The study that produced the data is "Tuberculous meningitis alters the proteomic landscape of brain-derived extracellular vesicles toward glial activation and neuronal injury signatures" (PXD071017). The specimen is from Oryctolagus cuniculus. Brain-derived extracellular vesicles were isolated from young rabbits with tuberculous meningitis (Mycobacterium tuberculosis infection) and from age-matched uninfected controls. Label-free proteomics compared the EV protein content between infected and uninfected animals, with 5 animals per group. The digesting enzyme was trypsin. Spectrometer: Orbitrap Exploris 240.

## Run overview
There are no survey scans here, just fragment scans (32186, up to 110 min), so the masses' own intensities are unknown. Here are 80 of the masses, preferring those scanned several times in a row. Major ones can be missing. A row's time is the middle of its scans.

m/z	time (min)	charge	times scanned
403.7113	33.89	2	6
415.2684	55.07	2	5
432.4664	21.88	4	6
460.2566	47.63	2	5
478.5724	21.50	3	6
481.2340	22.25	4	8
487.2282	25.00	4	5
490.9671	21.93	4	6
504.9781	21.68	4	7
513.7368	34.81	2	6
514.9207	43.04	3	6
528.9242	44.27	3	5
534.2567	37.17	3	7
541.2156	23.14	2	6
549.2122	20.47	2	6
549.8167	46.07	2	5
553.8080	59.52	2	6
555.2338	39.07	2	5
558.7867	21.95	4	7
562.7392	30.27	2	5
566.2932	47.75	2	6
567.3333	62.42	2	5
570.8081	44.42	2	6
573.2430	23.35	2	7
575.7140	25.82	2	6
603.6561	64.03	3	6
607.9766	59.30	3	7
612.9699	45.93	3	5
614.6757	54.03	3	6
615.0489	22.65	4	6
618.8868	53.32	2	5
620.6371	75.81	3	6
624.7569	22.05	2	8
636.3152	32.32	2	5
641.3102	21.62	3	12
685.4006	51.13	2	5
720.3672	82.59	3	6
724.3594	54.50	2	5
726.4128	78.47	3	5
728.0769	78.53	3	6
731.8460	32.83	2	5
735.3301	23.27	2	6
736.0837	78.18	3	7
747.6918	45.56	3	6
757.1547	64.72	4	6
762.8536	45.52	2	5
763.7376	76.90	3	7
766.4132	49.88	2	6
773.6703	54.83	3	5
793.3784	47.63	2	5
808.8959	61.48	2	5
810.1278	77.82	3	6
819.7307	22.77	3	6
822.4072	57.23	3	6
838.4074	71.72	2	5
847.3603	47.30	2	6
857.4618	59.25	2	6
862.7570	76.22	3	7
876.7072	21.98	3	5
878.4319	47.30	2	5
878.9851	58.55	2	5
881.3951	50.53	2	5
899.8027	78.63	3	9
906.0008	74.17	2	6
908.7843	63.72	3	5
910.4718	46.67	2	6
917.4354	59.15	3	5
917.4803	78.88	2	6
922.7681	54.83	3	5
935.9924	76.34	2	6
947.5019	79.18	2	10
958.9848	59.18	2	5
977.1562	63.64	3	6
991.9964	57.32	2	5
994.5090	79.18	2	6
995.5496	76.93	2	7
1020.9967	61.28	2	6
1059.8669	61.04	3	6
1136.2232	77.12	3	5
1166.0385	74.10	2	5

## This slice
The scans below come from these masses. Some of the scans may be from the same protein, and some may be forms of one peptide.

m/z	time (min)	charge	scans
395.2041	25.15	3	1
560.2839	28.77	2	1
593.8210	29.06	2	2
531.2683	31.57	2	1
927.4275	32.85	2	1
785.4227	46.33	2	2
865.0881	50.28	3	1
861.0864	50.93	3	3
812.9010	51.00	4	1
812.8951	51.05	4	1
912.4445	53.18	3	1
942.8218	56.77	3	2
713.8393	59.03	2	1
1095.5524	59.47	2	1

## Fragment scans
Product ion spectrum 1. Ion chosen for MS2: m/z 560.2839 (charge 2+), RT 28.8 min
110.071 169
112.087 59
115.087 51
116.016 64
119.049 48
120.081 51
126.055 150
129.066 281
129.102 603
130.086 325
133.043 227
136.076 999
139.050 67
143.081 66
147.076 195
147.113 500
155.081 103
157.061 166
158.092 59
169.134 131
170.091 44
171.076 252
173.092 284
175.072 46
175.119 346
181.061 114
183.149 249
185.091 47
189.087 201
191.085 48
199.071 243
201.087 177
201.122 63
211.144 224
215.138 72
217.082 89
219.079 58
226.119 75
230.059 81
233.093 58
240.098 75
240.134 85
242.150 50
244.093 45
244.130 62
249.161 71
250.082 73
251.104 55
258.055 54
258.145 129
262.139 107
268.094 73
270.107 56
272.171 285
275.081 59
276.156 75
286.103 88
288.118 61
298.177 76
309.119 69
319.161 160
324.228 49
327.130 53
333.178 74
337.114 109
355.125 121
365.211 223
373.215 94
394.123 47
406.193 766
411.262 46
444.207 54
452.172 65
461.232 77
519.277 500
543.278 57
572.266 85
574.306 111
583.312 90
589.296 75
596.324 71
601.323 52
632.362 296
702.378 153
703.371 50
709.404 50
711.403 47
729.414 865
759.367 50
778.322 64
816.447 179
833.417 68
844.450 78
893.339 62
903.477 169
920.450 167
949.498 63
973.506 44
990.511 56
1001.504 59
Interpretation: ESSSPLISGDK [90%]
Protein: Microtubule-associated protein (MAP2, A0A5F9CBQ4)
Peak identities:
- y1-H2O, 129.10
- y1-NH3, 130.09
- y1, 147.11
- a2, 189.09
- b2-H2O, 199.07
- b2, 217.08
- internal ISG-H2O, 240.13
- y2-H2O, 244.13
- internal ISG, 258.15
- y2, 262.14
- b3-H2O, 286.10
- internal SPL, 298.18
- y3, 319.16
- internal PLI, 324.23
- y7 2+, 365.21
- y4, 406.19
- internal SPLI, 411.26
- y5, 519.28
- internal PLISGD, 583.31
- y6, 632.36
- y7-H2O, 711.40
- y7, 729.41
- y8, 816.45
- y9, 903.48
- y10, 990.51
Likely also present: AESMLQQADK, 2+, precursor 560.77. Ions: b2 201.09, b3 288.12, y3 333.18, y4 461.23, y5 589.30, y6 702.38, y7 833.42, y8 920.45

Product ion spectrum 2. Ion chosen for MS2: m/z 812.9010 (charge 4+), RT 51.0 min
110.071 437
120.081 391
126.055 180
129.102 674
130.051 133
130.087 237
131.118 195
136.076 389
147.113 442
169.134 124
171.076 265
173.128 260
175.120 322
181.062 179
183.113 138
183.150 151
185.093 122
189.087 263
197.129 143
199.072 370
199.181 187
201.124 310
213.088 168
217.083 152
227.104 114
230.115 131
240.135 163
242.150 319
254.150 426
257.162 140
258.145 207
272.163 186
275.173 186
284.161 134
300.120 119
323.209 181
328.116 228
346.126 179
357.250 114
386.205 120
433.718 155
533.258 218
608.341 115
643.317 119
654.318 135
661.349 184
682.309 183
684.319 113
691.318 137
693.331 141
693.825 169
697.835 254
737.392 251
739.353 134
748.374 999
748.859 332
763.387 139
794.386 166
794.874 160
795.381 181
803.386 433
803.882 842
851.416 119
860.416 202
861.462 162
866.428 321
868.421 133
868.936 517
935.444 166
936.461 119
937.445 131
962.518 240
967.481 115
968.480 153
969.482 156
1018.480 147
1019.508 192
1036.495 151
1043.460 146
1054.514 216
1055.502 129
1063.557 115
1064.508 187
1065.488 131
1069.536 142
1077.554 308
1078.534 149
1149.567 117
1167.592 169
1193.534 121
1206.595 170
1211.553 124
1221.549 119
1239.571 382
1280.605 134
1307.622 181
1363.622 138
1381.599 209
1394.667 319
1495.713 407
Interpretation: ESEPPKLGDEETSIIQTSTEDTLSKEEQK [90%]
Protein: Microtubule-associated protein (MAP2, A0A5F9CBQ4)
Peak identities:
- y1-H2O, 129.10
- y1-NH3, 130.09
- y1, 147.11
- internal SI-CO, 173.13
- internal SI-H2O, 183.11
- a2, 189.09
- b2-H2O, 199.07
- internal SI, 201.12
- b2, 217.08
- internal EP, 227.10
- internal QT, 230.12
- internal IQ, 242.15
- y2-H2O, 257.16
- y2-NH3, 258.15
- y2, 275.17
- internal PPK, 323.21
- b3-H2O, 328.12
- b3, 346.13
- y3-H2O, 386.21
- y4, 533.26
- internal PPKLGD, 608.34
- y11 2+, 654.32
- y5, 661.35
- b13-H2O 2+, 691.32
- y12 2+, 697.84
- y13-H2O 2+, 739.35
- y6, 748.37
- b7-H2O, 763.39
- y14-H2O 2+, 803.39
- y14-NH3 2+, 803.88
- y15-NH3 2+, 860.42
- y7, 861.46
- b16-H2O 2+, 868.42
- y15 2+, 868.94
- b9-H2O, 935.44
- y8, 962.52
- y26 3+, 968.48
- y18 2+, 1019.51
- b10-H2O, 1064.51
- b10-NH3, 1065.49
- y9, 1077.55
- b11-H2O, 1193.53
- y10, 1206.60
- b11, 1211.55
- y11, 1307.62
- b13-H2O, 1381.60
- y12, 1394.67
- y13, 1495.71

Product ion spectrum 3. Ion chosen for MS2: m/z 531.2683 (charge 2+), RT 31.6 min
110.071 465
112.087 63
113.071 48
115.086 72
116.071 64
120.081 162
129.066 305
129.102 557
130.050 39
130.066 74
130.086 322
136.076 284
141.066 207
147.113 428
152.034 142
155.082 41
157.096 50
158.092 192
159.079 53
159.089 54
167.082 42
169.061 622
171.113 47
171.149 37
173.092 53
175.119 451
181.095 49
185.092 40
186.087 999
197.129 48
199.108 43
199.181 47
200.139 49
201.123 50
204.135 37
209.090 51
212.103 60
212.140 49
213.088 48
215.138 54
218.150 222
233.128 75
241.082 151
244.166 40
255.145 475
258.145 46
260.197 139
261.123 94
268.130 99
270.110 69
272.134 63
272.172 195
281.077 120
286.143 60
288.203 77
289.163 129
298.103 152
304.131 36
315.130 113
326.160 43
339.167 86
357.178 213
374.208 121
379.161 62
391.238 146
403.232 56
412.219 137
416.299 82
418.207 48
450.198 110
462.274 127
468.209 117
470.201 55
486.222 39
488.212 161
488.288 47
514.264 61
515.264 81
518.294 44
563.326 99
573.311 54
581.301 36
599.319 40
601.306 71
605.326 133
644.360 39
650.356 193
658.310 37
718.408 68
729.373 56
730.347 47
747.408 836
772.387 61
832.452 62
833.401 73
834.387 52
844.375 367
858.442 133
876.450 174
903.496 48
Interpretation: GQEPSTAMLK [99%]
Protein: Microtubule-associated protein (MAP2, A0A5F9CBQ4)
Peak identities:
- y1-H2O, 129.10
- y1-NH3, 130.09
- y1, 147.11
- a2, 158.09
- b2-NH3, 169.06
- b2, 186.09
- y2, 260.20
- b3-NH3, 298.10
- internal TAM, 304.13
- b3, 315.13
- internal PSTA, 357.18
- y7 2+, 374.21
- y3, 391.24
- y4, 462.27
- y5, 563.33
- internal PSTAML, 601.31
- y6, 650.36
- y7, 747.41
- y8-H2O, 858.44
- y8, 876.45

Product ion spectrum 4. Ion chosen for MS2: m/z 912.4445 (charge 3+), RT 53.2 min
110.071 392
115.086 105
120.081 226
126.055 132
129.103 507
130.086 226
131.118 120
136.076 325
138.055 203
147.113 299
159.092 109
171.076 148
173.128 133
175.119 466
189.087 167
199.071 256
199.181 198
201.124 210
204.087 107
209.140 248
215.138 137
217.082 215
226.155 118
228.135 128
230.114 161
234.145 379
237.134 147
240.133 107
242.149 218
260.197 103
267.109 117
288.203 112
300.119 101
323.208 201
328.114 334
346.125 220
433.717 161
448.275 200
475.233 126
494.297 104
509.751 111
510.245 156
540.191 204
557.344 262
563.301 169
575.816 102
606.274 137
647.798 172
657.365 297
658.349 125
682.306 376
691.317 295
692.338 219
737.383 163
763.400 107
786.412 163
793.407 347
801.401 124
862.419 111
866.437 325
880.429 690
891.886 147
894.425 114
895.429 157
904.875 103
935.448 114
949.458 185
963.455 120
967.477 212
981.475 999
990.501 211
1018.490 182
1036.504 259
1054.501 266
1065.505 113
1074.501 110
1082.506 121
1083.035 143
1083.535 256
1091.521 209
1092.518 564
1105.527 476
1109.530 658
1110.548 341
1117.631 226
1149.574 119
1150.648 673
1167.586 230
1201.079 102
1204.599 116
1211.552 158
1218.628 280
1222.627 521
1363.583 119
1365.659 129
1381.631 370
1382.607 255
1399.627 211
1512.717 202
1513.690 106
Interpretation: ESEPPKLGDEETSIIQTSTEDTLSK at M+1 [99%]
Protein: Microtubule-associated protein (MAP2, A0A5F9CBQ4)
Peak identities:
- y1-H2O, 129.10
- y1-NH3, 130.09
- y1, 147.11
- internal SI-CO, 173.13
- a2, 189.09
- b2-H2O, 199.07
- internal SI, 201.12
- internal TL, 215.14
- b2, 217.08
- internal PK, 226.16
- internal QT, 230.11
- y2, 234.15
- internal IQ, 242.15
- internal PPK, 323.21
- b3-H2O, 328.11
- b3, 346.13
- y4, 448.28
- y5, 563.30
- b11 2+, 606.27
- b12-H2O 2+, 647.80
- b13-H2O 2+, 691.32
- y6, 692.34
- b7-H2O, 763.40
- y7, 793.41
- y8-H2O, 862.42
- y8, 880.43
- b9-H2O, 935.45
- y9-H2O, 963.46
- y9, 981.48
- a10, 1054.50
- b10, 1082.51
- y10-H2O, 1091.52
- y10-NH3, 1092.52
- y10, 1109.53
- y11-H2O, 1204.60
- b11, 1211.55
- y11, 1222.63
- b13-H2O, 1381.63
- b13-NH3, 1382.61
- b13, 1399.63
- b14, 1512.72

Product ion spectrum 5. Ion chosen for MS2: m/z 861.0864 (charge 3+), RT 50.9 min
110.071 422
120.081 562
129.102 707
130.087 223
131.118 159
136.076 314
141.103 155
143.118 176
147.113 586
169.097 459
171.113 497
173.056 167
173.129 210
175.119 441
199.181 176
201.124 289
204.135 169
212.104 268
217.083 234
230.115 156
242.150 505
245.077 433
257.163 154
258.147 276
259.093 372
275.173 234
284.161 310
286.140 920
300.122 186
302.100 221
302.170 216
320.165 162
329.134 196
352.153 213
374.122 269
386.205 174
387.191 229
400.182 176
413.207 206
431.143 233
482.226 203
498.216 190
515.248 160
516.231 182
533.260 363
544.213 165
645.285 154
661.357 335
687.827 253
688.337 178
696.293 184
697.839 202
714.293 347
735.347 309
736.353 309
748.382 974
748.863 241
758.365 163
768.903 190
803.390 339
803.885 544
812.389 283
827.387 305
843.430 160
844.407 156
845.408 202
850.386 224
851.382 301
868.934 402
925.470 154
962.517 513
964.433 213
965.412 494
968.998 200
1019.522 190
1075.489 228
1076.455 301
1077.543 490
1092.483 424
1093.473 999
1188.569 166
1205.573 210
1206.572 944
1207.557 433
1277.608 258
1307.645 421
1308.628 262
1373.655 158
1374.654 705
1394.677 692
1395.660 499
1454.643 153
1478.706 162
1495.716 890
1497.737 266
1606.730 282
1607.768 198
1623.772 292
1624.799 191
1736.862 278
Compared with scan 2, this peptide measures about 667.34 Da lighter. The peaks in common include that scan's y9, y10, y11, y12, y12 2+, y13, y15 2+ and y18 2+.
Interpretation: LGDEETSIIQTSTEDTLSKEEQK [99%]
Protein: Microtubule-associated protein (MAP2, A0A5F9CBQ4)
Peak identities:
- y1-H2O, 129.10
- y1-NH3, 130.09
- a2, 143.12
- y1, 147.11
- b2, 171.11
- internal GD, 173.06
- internal SI-CO, 173.13
- internal SI, 201.12
- internal QT-H2O, 212.10
- internal DT, 217.08
- internal QT, 230.12
- internal IQ, 242.15
- internal DE, 245.08
- y2-H2O, 257.16
- a3, 258.15
- internal EE, 259.09
- y2, 275.17
- internal TSI-H2O, 284.16
- b3, 286.14
- internal GDE, 302.10
- internal TSI, 302.17
- internal DEE, 374.12
- y3-H2O, 386.21
- y3-NH3, 387.19
- internal GDEE, 431.14
- y4-H2O, 515.25
- y4-NH3, 516.23
- y4, 533.26
- b6, 645.29
- y5, 661.36
- y12 2+, 697.84
- b7-H2O, 714.29
- y6, 748.38
- y14-H2O 2+, 803.39
- y14-NH3 2+, 803.89
- y14 2+, 812.39
- b8-H2O, 827.39
- y15 2+, 868.93
- y16 2+, 925.47
- y8, 962.52
- y17 2+, 969.00
- y18 2+, 1019.52
- y9, 1077.54
- y10-H2O, 1188.57
- y10, 1206.57
- y11, 1307.65
- y12, 1394.68
- y13-NH3, 1478.71
- y13, 1495.72
- y14-NH3, 1606.73
- y14, 1623.77
- y15, 1736.86

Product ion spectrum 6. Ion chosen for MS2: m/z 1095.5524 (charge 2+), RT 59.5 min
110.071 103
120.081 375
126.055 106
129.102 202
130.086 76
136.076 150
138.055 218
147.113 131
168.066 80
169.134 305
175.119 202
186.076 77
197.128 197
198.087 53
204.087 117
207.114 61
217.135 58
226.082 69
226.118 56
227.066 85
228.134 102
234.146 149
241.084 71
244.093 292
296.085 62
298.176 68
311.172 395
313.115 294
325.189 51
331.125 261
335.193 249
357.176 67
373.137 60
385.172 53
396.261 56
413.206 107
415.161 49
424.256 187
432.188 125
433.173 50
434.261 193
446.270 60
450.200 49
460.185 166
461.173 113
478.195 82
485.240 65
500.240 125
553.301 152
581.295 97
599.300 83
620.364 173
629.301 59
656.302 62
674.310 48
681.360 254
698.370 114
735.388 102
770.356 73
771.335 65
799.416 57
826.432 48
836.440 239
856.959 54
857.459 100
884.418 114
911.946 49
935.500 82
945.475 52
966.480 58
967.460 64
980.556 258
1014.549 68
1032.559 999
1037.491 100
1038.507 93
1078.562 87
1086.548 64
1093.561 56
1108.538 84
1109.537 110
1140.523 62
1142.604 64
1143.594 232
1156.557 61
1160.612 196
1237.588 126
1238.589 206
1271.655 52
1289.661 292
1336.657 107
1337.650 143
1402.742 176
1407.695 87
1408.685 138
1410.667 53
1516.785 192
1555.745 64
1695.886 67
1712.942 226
Interpretation: QDSFPVNLEQPVTDSVVTSK [99%]
Protein: Microtubule-associated protein (MAP2, A0A5F9CBQ4)
Peak identities:
- immonium F, 120.08
- y1-H2O, 129.10
- y1-NH3, 130.09
- y1, 147.11
- internal PV-CO, 169.13
- internal PV, 197.13
- b2-H2O, 226.08
- internal QP, 226.12
- b2-NH3, 227.07
- internal NL, 228.13
- y2, 234.15
- b2, 244.09
- internal PVT, 298.18
- internal PVN, 311.17
- b3-H2O, 313.12
- internal QPV, 325.19
- b3, 331.13
- y3, 335.19
- internal NLE, 357.18
- internal PVTD, 413.21
- internal PVNL, 424.26
- y4, 434.26
- a4, 450.20
- b4-H2O, 460.19
- b4, 478.20
- internal PVNLE, 553.30
- internal PVTDSV, 599.30
- y6, 620.36
- b6-H2O, 656.30
- b6, 674.31
- internal PVNLEQ, 681.36
- y7, 735.39
- b7-NH3, 771.34
- y8, 836.44
- y16 2+, 856.96
- y16 2+ isotope, 857.46
- b8-NH3, 884.42
- y9, 935.50
- y10-H2O, 1014.55
- y10, 1032.56
- p-H2O 2+, 1086.55
- b10-H2O, 1140.52
- y11-H2O, 1142.60
- y11-NH3, 1143.59
- y11, 1160.61
- b11-H2O, 1237.59
- y12-H2O, 1271.66
- y12, 1289.66
- b12-H2O, 1336.66
- b12-NH3, 1337.65
- y13, 1402.74
- y14, 1516.79
- y16-NH3, 1695.89

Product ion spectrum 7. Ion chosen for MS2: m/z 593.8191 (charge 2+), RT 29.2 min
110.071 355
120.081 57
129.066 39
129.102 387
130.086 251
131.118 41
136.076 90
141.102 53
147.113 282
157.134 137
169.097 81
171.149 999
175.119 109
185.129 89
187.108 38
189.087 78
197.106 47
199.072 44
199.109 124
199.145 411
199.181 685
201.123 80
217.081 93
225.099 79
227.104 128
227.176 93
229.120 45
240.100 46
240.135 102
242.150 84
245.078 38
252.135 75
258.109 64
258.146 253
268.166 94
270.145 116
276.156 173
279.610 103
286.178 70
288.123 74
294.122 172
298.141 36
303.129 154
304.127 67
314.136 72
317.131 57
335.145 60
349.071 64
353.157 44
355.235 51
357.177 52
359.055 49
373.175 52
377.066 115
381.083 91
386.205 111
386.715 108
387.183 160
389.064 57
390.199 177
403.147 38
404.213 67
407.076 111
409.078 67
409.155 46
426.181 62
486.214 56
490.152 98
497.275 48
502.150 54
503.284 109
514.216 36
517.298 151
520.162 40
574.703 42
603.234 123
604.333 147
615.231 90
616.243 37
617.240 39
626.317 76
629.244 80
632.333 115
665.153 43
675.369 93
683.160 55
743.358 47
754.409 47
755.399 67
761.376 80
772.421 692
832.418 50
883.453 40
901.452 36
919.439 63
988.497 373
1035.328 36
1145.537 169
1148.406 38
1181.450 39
Interpretation: VVSEPATLNEK [99%]
Protein: Microtubule-associated protein (MAP2, A0A5F9CBQ4)
Peak identities:
- y1-H2O, 129.10
- y1-NH3, 130.09
- y1, 147.11
- a2, 171.15
- b2, 199.15
- internal PAT-H2O, 252.14
- y2-H2O, 258.15
- b3-H2O, 268.17
- internal PAT, 270.15
- y2, 276.16
- b3, 286.18
- internal EPA, 298.14
- internal SEP, 314.14
- internal LNE, 357.18
- y3-NH3, 373.18
- y7 2+, 386.72
- y3, 390.20
- internal PATLN, 497.28
- y4, 503.28
- y5, 604.33
- internal PATLNE, 626.32
- y6, 675.37
- y7-H2O, 754.41
- y7-NH3, 755.40
- y7, 772.42
- y8-H2O, 883.45
- y9, 988.50

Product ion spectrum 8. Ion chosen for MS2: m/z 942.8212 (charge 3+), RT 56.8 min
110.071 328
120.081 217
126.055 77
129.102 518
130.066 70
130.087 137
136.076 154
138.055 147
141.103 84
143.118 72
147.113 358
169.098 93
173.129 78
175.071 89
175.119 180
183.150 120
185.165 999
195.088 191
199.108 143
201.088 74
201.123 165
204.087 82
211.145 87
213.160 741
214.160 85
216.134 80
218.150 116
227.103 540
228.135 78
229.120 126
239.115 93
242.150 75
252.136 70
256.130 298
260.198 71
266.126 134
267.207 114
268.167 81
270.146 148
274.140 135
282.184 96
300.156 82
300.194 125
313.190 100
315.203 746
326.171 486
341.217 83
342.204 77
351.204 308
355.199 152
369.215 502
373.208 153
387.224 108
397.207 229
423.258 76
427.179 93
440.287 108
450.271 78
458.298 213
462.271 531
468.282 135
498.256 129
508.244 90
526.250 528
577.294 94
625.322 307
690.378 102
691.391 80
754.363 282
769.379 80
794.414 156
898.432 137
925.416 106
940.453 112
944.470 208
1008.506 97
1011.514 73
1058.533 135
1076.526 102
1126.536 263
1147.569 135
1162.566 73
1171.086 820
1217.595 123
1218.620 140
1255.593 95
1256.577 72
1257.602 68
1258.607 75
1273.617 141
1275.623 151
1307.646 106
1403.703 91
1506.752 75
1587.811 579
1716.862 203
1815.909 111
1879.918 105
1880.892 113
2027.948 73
Interpretation: VLSSVPEVAEVEPSKQAEQELDFPAK [99%]
Protein: Microtubule-associated protein (MAP2, A0A5F9CBQ4)
Peak identities:
- immonium F, 120.08
- y1-H2O, 129.10
- y1-NH3, 130.09
- internal PA-CO, 141.10
- y1, 147.11
- internal PA, 169.10
- internal SS, 175.07
- a2, 185.17
- internal PE-CO, 199.11
- internal AE, 201.09
- y2-NH3, 201.12
- b2, 213.16
- internal SK, 216.13
- y2, 218.15
- internal PE, 227.10
- internal EV, 229.12
- internal SSV-H2O, 256.13
- internal SSV, 274.14
- b3-H2O, 282.18
- internal EVA, 300.16
- b3, 300.19
- internal PSK, 313.19
- y3, 315.20
- internal VPE, 326.17
- b4-H2O, 369.22
- b4, 387.22
- internal PEVA, 397.21
- y4, 462.27
- b5-H2O, 468.28
- internal PEVAE, 526.25
- y5, 577.29
- internal PEVAEV, 625.32
- y6, 690.38
- y14 2+, 794.41
- y18 2+, 1008.51
- y9-H2O, 1058.53
- y9, 1076.53
- y10, 1147.57
- y21-NH3 2+, 1162.57
- y21 2+, 1171.09
- y11-H2O, 1257.60
- y11-NH3, 1258.61
- y11, 1275.62
- y24 2+, 1307.65
- y12, 1403.70
- y14, 1587.81
- y15, 1716.86
- y16, 1815.91

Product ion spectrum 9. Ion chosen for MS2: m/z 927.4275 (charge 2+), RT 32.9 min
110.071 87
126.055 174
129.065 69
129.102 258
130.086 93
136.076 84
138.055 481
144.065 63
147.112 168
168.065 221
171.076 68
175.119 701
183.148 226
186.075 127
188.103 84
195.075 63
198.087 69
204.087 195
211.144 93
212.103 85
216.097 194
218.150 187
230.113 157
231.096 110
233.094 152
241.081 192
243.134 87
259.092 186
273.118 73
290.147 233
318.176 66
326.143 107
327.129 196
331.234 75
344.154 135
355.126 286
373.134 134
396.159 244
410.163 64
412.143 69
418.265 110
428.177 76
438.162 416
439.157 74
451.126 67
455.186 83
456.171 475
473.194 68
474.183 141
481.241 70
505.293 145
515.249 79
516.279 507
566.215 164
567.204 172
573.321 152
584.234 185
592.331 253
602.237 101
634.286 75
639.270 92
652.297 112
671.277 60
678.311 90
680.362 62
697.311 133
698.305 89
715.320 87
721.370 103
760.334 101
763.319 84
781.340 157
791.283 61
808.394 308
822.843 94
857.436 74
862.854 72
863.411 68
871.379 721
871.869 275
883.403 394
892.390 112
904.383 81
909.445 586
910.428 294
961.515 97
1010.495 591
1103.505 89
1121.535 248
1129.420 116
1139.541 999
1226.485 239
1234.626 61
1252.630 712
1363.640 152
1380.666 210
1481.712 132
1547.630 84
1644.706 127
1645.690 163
Interpretation: EENTQIETTSESSSLAK [90%]
Protein: Microtubule-associated protein (MAP2, A0A5F9CBQ4)
Peak identities:
- y1-H2O, 129.10
- y1-NH3, 130.09
- y1, 147.11
- internal NT-CO, 188.10
- internal NT-H2O, 198.09
- internal TQ-H2O, 212.10
- internal NT, 216.10
- y2, 218.15
- internal TQ, 230.11
- a2, 231.10
- b2-H2O, 241.08
- internal IE, 243.13
- b2, 259.09
- internal NTQ-H2O, 326.14
- y3, 331.23
- internal NTQ, 344.15
- b3-H2O, 355.13
- b3, 373.13
- y4, 418.27
- b4-H2O, 456.17
- internal ENTQ, 473.19
- b4, 474.18
- y5, 505.29
- b5-H2O, 584.23
- y6, 592.33
- b5, 602.24
- b6-H2O, 697.31
- b6-NH3, 698.31
- b6, 715.32
- y7, 721.37
- y8, 808.39
- y9, 909.45
- y10, 1010.50
- y11-H2O, 1121.54
- y11, 1139.54
- y12-H2O, 1234.63
- y12, 1252.63
- y13-NH3, 1363.64
- y13, 1380.67
- y14, 1481.71

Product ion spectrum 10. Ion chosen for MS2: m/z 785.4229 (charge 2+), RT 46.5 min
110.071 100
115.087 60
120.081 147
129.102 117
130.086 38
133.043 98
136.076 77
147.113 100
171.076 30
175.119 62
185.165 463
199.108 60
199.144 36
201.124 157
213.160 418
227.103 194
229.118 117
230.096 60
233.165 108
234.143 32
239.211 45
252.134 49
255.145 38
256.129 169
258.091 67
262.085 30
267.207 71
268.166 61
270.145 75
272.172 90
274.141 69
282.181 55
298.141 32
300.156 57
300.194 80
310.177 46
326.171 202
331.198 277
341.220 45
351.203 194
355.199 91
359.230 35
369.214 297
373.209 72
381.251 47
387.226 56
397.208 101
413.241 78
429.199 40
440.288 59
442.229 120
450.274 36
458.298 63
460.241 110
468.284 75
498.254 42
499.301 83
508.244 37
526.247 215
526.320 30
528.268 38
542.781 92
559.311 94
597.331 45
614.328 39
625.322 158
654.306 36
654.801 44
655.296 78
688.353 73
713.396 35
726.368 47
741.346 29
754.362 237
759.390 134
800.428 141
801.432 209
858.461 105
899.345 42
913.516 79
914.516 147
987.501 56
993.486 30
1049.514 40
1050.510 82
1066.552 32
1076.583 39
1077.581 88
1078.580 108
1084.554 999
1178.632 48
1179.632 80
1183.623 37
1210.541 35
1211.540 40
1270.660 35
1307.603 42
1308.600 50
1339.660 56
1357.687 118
Against scan 8, the neutral mass is about 1256.61 Da lighter. The peaks in common include scan 8's b2, b3, b4 and y1. Shifted by that mass, divided by the ion's charge: that scan's y14 to 331.20 (y3 here), y15 to 460.24 (y4 here), y16 to 559.31 (y5 here), y21 2+ to 542.78 (y10 2+ here).
Interpretation: VLSSVPEVAEVEPSK [99%]
Protein: Microtubule-associated protein (MAP2, A0A5F9CBQ4)
Peak identities:
- y1-H2O, 129.10
- y1-NH3, 130.09
- y1, 147.11
- a2, 185.17
- internal PE-CO, 199.11
- internal LS, 201.12
- b2, 213.16
- internal PE, 227.10
- internal EV, 229.12
- y2, 234.14
- internal SSV-H2O, 256.13
- internal SSV, 274.14
- b3-H2O, 282.18
- internal EVA, 300.16
- b3, 300.19
- internal VPE, 326.17
- y3, 331.20
- a4, 359.23
- b4-H2O, 369.21
- b4, 387.23
- internal PEVA, 397.21
- internal EVAE, 429.20
- y4-H2O, 442.23
- y4, 460.24
- b5-H2O, 468.28
- y10 2+, 542.78
- y5, 559.31
- internal PEVAEV, 625.32
- y6, 688.35
- y7, 759.39
- y8, 858.46
- y9, 987.50
- y10-H2O, 1066.55
- y10, 1084.55
- y11, 1183.62
- y12, 1270.66
- y13, 1357.69

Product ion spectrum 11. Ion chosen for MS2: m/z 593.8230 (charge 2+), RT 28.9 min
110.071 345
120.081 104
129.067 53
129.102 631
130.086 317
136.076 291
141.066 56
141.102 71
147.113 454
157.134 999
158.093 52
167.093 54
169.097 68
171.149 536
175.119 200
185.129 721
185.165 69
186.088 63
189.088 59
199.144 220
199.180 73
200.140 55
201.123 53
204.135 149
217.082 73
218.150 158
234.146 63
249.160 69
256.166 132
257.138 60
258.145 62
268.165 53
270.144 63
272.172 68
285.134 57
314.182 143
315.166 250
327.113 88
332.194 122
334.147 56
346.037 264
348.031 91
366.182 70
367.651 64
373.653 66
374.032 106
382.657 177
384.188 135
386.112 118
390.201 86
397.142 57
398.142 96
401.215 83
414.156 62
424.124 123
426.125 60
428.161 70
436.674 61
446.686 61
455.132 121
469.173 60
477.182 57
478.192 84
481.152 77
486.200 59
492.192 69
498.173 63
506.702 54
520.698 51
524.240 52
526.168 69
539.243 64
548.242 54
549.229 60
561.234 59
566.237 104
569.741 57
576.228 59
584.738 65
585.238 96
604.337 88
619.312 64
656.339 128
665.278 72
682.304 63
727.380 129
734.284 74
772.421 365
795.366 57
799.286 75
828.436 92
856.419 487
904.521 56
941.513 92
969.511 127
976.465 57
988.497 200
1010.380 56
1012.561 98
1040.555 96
Same precursor as scan 7 and at about the same time. The peaks in common include scan 7's b2, y1, y3, y5, y7 and y9.
Interpretation: VVSEPATLNEK [90%]
Protein: Microtubule-associated protein (MAP2, A0A5F9CBQ4)
Peak identities:
- y1-H2O, 129.10
- y1-NH3, 130.09
- y1, 147.11
- a2, 171.15
- b2, 199.14
- y2-H2O, 258.15
- b3-H2O, 268.17
- y3, 390.20
- y5, 604.34
- y7, 772.42
- y9, 988.50

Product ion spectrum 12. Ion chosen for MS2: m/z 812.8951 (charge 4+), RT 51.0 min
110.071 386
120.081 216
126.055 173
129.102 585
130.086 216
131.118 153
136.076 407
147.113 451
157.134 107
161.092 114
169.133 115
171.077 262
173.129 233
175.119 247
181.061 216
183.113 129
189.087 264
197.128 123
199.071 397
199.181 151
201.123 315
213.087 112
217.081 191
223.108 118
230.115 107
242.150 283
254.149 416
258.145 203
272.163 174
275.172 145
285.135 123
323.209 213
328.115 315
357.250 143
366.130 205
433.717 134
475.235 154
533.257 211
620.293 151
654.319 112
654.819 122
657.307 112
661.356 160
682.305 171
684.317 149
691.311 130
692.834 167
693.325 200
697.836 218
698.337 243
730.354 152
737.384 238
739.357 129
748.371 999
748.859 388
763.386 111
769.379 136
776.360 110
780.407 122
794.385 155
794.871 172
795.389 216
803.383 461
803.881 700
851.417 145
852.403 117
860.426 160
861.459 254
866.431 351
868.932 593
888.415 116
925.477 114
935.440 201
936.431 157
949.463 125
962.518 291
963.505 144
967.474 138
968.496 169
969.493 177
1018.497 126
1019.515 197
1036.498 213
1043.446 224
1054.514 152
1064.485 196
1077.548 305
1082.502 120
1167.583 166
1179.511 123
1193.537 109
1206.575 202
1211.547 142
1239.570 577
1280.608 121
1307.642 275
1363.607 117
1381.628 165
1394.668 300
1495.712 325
The same precursor as scan 2 and at about the same time. Recurring here: that scan's y11, y11 2+, y12, y12 2+, y13, y15 2+, y18 2+ and y26 3+.
Interpretation: ESEPPKLGDEETSIIQTSTEDTLSKEEQK [99%]
Protein: Microtubule-associated protein (MAP2, A0A5F9CBQ4)
Peak identities:
- y1-H2O, 129.10
- y1-NH3, 130.09
- y1, 147.11
- internal SI-CO, 173.13
- internal SI-H2O, 183.11
- a2, 189.09
- b2-H2O, 199.07
- internal SI, 201.12
- b2, 217.08
- internal QT, 230.12
- internal IQ, 242.15
- y2-NH3, 258.15
- y2, 275.17
- internal PPK, 323.21
- b3-H2O, 328.12
- y4, 533.26
- y11 2+, 654.32
- y11 2+ isotope, 654.82
- y5, 661.36
- b13-H2O 2+, 691.31
- y12 2+, 697.84
- y12 2+ isotope, 698.34
- y13-H2O 2+, 739.36
- y14-H2O 2+, 803.38
- y14-NH3 2+, 803.88
- y15-NH3 2+, 860.43
- y7, 861.46
- y15 2+, 868.93
- y16 2+, 925.48
- b9-H2O, 935.44
- b9-NH3, 936.43
- y8, 962.52
- y26 3+, 968.50
- y18 2+, 1019.52
- a10, 1054.51
- b10-H2O, 1064.49
- y9, 1077.55
- b10, 1082.50
- b11-H2O, 1193.54
- y10, 1206.58
- b11, 1211.55
- y11, 1307.64
- b13-H2O, 1381.63
- y12, 1394.67
- y13, 1495.71

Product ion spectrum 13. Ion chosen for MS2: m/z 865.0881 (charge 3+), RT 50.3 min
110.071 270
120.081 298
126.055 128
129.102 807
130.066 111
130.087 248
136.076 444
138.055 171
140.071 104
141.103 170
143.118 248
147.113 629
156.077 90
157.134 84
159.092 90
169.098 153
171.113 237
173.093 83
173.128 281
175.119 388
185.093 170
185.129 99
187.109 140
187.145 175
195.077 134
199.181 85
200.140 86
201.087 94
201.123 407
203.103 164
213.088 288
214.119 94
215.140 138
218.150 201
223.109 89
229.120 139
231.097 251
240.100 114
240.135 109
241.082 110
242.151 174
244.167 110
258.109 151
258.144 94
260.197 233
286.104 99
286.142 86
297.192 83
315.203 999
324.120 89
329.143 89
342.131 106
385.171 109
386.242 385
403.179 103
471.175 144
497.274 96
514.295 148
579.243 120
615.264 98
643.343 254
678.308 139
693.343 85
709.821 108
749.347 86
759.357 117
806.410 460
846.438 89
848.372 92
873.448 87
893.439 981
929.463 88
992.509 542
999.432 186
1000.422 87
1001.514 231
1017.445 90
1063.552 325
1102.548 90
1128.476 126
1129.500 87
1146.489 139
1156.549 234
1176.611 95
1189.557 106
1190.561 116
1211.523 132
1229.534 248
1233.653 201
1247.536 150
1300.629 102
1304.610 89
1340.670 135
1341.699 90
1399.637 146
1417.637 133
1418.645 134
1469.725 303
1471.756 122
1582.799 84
Interpretation: ETEEADDKVETIGLAVSYEQAPAK [99%]
Protein: Microtubule-associated protein (MAP2, A0A5F9CBQ4)
Peak identities:
- y1-H2O, 129.10
- y1-NH3, 130.09
- immonium Y, 136.08
- internal AP-CO, 141.10
- internal IG-CO, 143.12
- y1, 147.11
- internal LA-CO, 157.13
- internal AP, 169.10
- internal IG, 171.11
- internal EA-CO, 173.09
- internal LA, 185.13
- internal VS, 187.11
- internal TI-CO, 187.15
- y2-H2O, 200.14
- internal EA, 201.09
- y2-NH3, 201.12
- a2, 203.10
- b2-H2O, 213.09
- internal TI, 215.14
- y2, 218.15
- internal VE, 229.12
- b2, 231.10
- internal EQ-H2O, 240.10
- internal APA, 240.14
- internal GLA, 242.15
- internal EQ, 258.11
- internal AVS, 258.14
- y3-H2O, 297.19
- y3, 315.20
- b3-H2O, 342.13
- y4, 386.24
- b4-H2O, 471.18
- y5-NH3, 497.27
- y5, 514.30
- b11-H2O 2+, 615.26
- y6, 643.34
- y7, 806.41
- y8, 893.44
- y9, 992.51
- b9-H2O, 999.43
- b9-NH3, 1000.42
- b9, 1017.45
- y10, 1063.55
- b10-H2O, 1128.48
- b10, 1146.49
- b11-H2O, 1229.53
- y12, 1233.65
- b11, 1247.54
- b13-H2O, 1399.64
- b13, 1417.64
- b13 isotope, 1418.65

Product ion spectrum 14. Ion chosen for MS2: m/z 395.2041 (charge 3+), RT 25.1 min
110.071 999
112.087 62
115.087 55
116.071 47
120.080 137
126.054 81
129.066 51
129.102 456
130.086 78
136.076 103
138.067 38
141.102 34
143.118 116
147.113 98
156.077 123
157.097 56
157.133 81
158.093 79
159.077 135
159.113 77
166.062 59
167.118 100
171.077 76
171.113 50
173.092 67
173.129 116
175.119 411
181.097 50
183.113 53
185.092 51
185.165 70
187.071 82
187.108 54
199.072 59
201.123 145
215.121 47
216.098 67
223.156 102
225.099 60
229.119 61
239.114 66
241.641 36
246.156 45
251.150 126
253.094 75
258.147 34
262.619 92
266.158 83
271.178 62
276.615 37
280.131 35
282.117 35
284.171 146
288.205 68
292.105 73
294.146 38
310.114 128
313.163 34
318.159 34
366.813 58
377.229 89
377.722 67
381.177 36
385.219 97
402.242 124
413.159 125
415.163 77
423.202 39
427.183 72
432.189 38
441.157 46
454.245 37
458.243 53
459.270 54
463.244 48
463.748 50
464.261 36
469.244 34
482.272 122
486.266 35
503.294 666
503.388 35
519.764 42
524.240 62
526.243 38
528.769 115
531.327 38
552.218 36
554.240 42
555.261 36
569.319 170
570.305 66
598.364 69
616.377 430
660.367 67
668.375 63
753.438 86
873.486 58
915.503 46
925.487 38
Interpretation: ESIDAVSPTHK [99%]
Protein: Microtubule-associated protein (MAP2, A0A5F9CBQ4)
Peak identities:
- immonium H, 110.07
- y1-H2O, 129.10
- y1-NH3, 130.09
- y1, 147.11
- b2-H2O, 199.07
- y4 2+, 241.64
- y2, 284.17
- y3, 385.22
- b4-H2O, 427.18
- y4-H2O, 464.26
- y4, 482.27
- y6, 668.38

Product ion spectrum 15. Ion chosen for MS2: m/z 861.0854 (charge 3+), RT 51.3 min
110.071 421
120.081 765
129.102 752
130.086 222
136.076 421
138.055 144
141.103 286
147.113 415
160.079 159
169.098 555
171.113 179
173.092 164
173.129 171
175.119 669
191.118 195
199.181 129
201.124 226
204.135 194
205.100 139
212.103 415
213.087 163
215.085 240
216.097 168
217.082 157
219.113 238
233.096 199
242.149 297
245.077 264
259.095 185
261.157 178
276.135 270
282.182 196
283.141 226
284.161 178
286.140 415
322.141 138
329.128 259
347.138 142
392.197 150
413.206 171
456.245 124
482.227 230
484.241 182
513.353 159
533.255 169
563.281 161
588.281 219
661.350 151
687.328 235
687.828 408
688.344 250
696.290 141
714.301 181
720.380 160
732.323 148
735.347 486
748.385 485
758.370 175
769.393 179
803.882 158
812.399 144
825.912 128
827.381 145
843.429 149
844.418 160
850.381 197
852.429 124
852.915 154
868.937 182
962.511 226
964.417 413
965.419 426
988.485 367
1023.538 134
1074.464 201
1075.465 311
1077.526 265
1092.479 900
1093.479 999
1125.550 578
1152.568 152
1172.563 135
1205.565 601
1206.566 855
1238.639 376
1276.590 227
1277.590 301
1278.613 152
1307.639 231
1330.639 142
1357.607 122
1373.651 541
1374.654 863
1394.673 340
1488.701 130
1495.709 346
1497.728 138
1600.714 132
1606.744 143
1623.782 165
Same precursor as scan 5 and at about the same time. The peaks in common include scan 5's y9, y10, y11, y12, y13, y14, y14 2+ and y15 2+.
Interpretation: LGDEETSIIQTSTEDTLSKEEQK [99%]
Protein: Microtubule-associated protein (MAP2, A0A5F9CBQ4)
Peak identities:
- y1-H2O, 129.10
- y1-NH3, 130.09
- y1, 147.11
- b2, 171.11
- b3, 286.14
- y4, 533.26
- y5, 661.35
- b7-H2O, 714.30
- y6, 748.39
- y14-NH3 2+, 803.88
- y14 2+, 812.40
- b8-H2O, 827.38
- y15 2+, 868.94
- y8, 962.51
- y9, 1077.53
- y10, 1206.57
- y11, 1307.64
- y12, 1394.67
- y13, 1495.71
- y14-NH3, 1606.74
- y14, 1623.78
Likely also present: MTNPAIQNDFSYYR, 2+, precursor 860.39. Ions: y1 175.12, b2 233.10, b3 347.14, y4 588.28, y5 735.35, y7 964.42, y8 1092.48, y9 1205.57, y10 1276.59, y11 1373.65

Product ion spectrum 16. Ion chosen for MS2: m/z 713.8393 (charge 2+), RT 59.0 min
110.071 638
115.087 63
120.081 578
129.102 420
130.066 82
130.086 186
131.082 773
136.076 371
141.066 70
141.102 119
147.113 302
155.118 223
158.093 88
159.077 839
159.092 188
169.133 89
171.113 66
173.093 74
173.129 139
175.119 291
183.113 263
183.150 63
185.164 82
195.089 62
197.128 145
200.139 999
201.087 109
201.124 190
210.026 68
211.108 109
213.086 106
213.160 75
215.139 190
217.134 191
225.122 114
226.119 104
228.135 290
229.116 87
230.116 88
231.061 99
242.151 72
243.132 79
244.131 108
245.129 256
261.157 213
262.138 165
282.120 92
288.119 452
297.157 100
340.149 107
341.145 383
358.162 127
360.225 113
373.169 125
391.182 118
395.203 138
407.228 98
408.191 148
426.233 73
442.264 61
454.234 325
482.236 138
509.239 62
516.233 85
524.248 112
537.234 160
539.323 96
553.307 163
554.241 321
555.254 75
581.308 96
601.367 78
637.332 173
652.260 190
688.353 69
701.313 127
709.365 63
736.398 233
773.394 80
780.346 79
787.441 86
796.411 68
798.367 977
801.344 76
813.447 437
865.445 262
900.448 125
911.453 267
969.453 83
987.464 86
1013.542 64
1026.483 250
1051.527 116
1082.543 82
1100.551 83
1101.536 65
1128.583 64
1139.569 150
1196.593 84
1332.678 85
Interpretation: SAELDLPFYEDK [99%]
Protein: Microtubule-associated protein (MAP2, A0A5F9CBQ4)
Peak identities:
- immonium F, 120.08
- y1-H2O, 129.10
- y1-NH3, 130.09
- a2, 131.08
- immonium Y, 136.08
- b2-H2O, 141.07
- y1, 147.11
- b2, 159.08
- y2-H2O, 244.13
- y2, 262.14
- b3, 288.12
- internal ELD-H2O, 340.15
- internal ELD, 358.16
- y3-H2O, 373.17
- y3, 391.18
- internal PFY, 408.19
- b5, 516.23
- internal PFYE, 537.23
- y4, 554.24
- internal PFYED, 652.26
- y5, 701.31
- y6-H2O, 780.35
- y6, 798.37
- y7, 911.45
- y8, 1026.48
- y9, 1139.57
Likely also present: DDGSWEVIEGYR, 2+, precursor 713.32. Ions: y1 175.12, b2 231.06, y3 395.20, y4 524.25, y5 637.33, y6 736.40, y7 865.45, y8 1051.53

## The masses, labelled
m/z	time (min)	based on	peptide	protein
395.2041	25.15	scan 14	ESIDAVSPTHK	MAP2
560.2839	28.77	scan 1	ESSSPLISGDK	MAP2
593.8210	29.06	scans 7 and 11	VVSEPATLNEK	MAP2
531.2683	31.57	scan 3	GQEPSTAMLK	MAP2
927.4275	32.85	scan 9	EENTQIETTSESSSLAK	MAP2
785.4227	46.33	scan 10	VLSSVPEVAEVEPSK	MAP2
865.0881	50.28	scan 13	ETEEADDKVETIGLAVSYEQAPAK	MAP2
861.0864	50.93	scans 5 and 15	LGDEETSIIQTSTEDTLSKEEQK	MAP2
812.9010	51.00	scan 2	ESEPPKLGDEETSIIQTSTEDTLSKEEQK	MAP2
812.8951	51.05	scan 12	ESEPPKLGDEETSIIQTSTEDTLSKEEQK	MAP2
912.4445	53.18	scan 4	ESEPPKLGDEETSIIQTSTEDTLSK at M+1	MAP2
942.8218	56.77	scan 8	VLSSVPEVAEVEPSKQAEQELDFPAK	MAP2
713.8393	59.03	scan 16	SAELDLPFYEDK	MAP2
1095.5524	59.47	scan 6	QDSFPVNLEQPVTDSVVTSK	MAP2

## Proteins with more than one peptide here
- Scans 1, 2, 3, 4, 5, 6, 7, 8, 9, 10, 11, 12, 13, 14, 15 and 16: 13 peptides of Microtubule-associated protein (MAP2, A0A5F9CBQ4). These scans cover residues 458-516, 521-531, 556-567, 605-615, 779-795, 936-946, 982-1005 and 1021-1046 of its 1921 residues.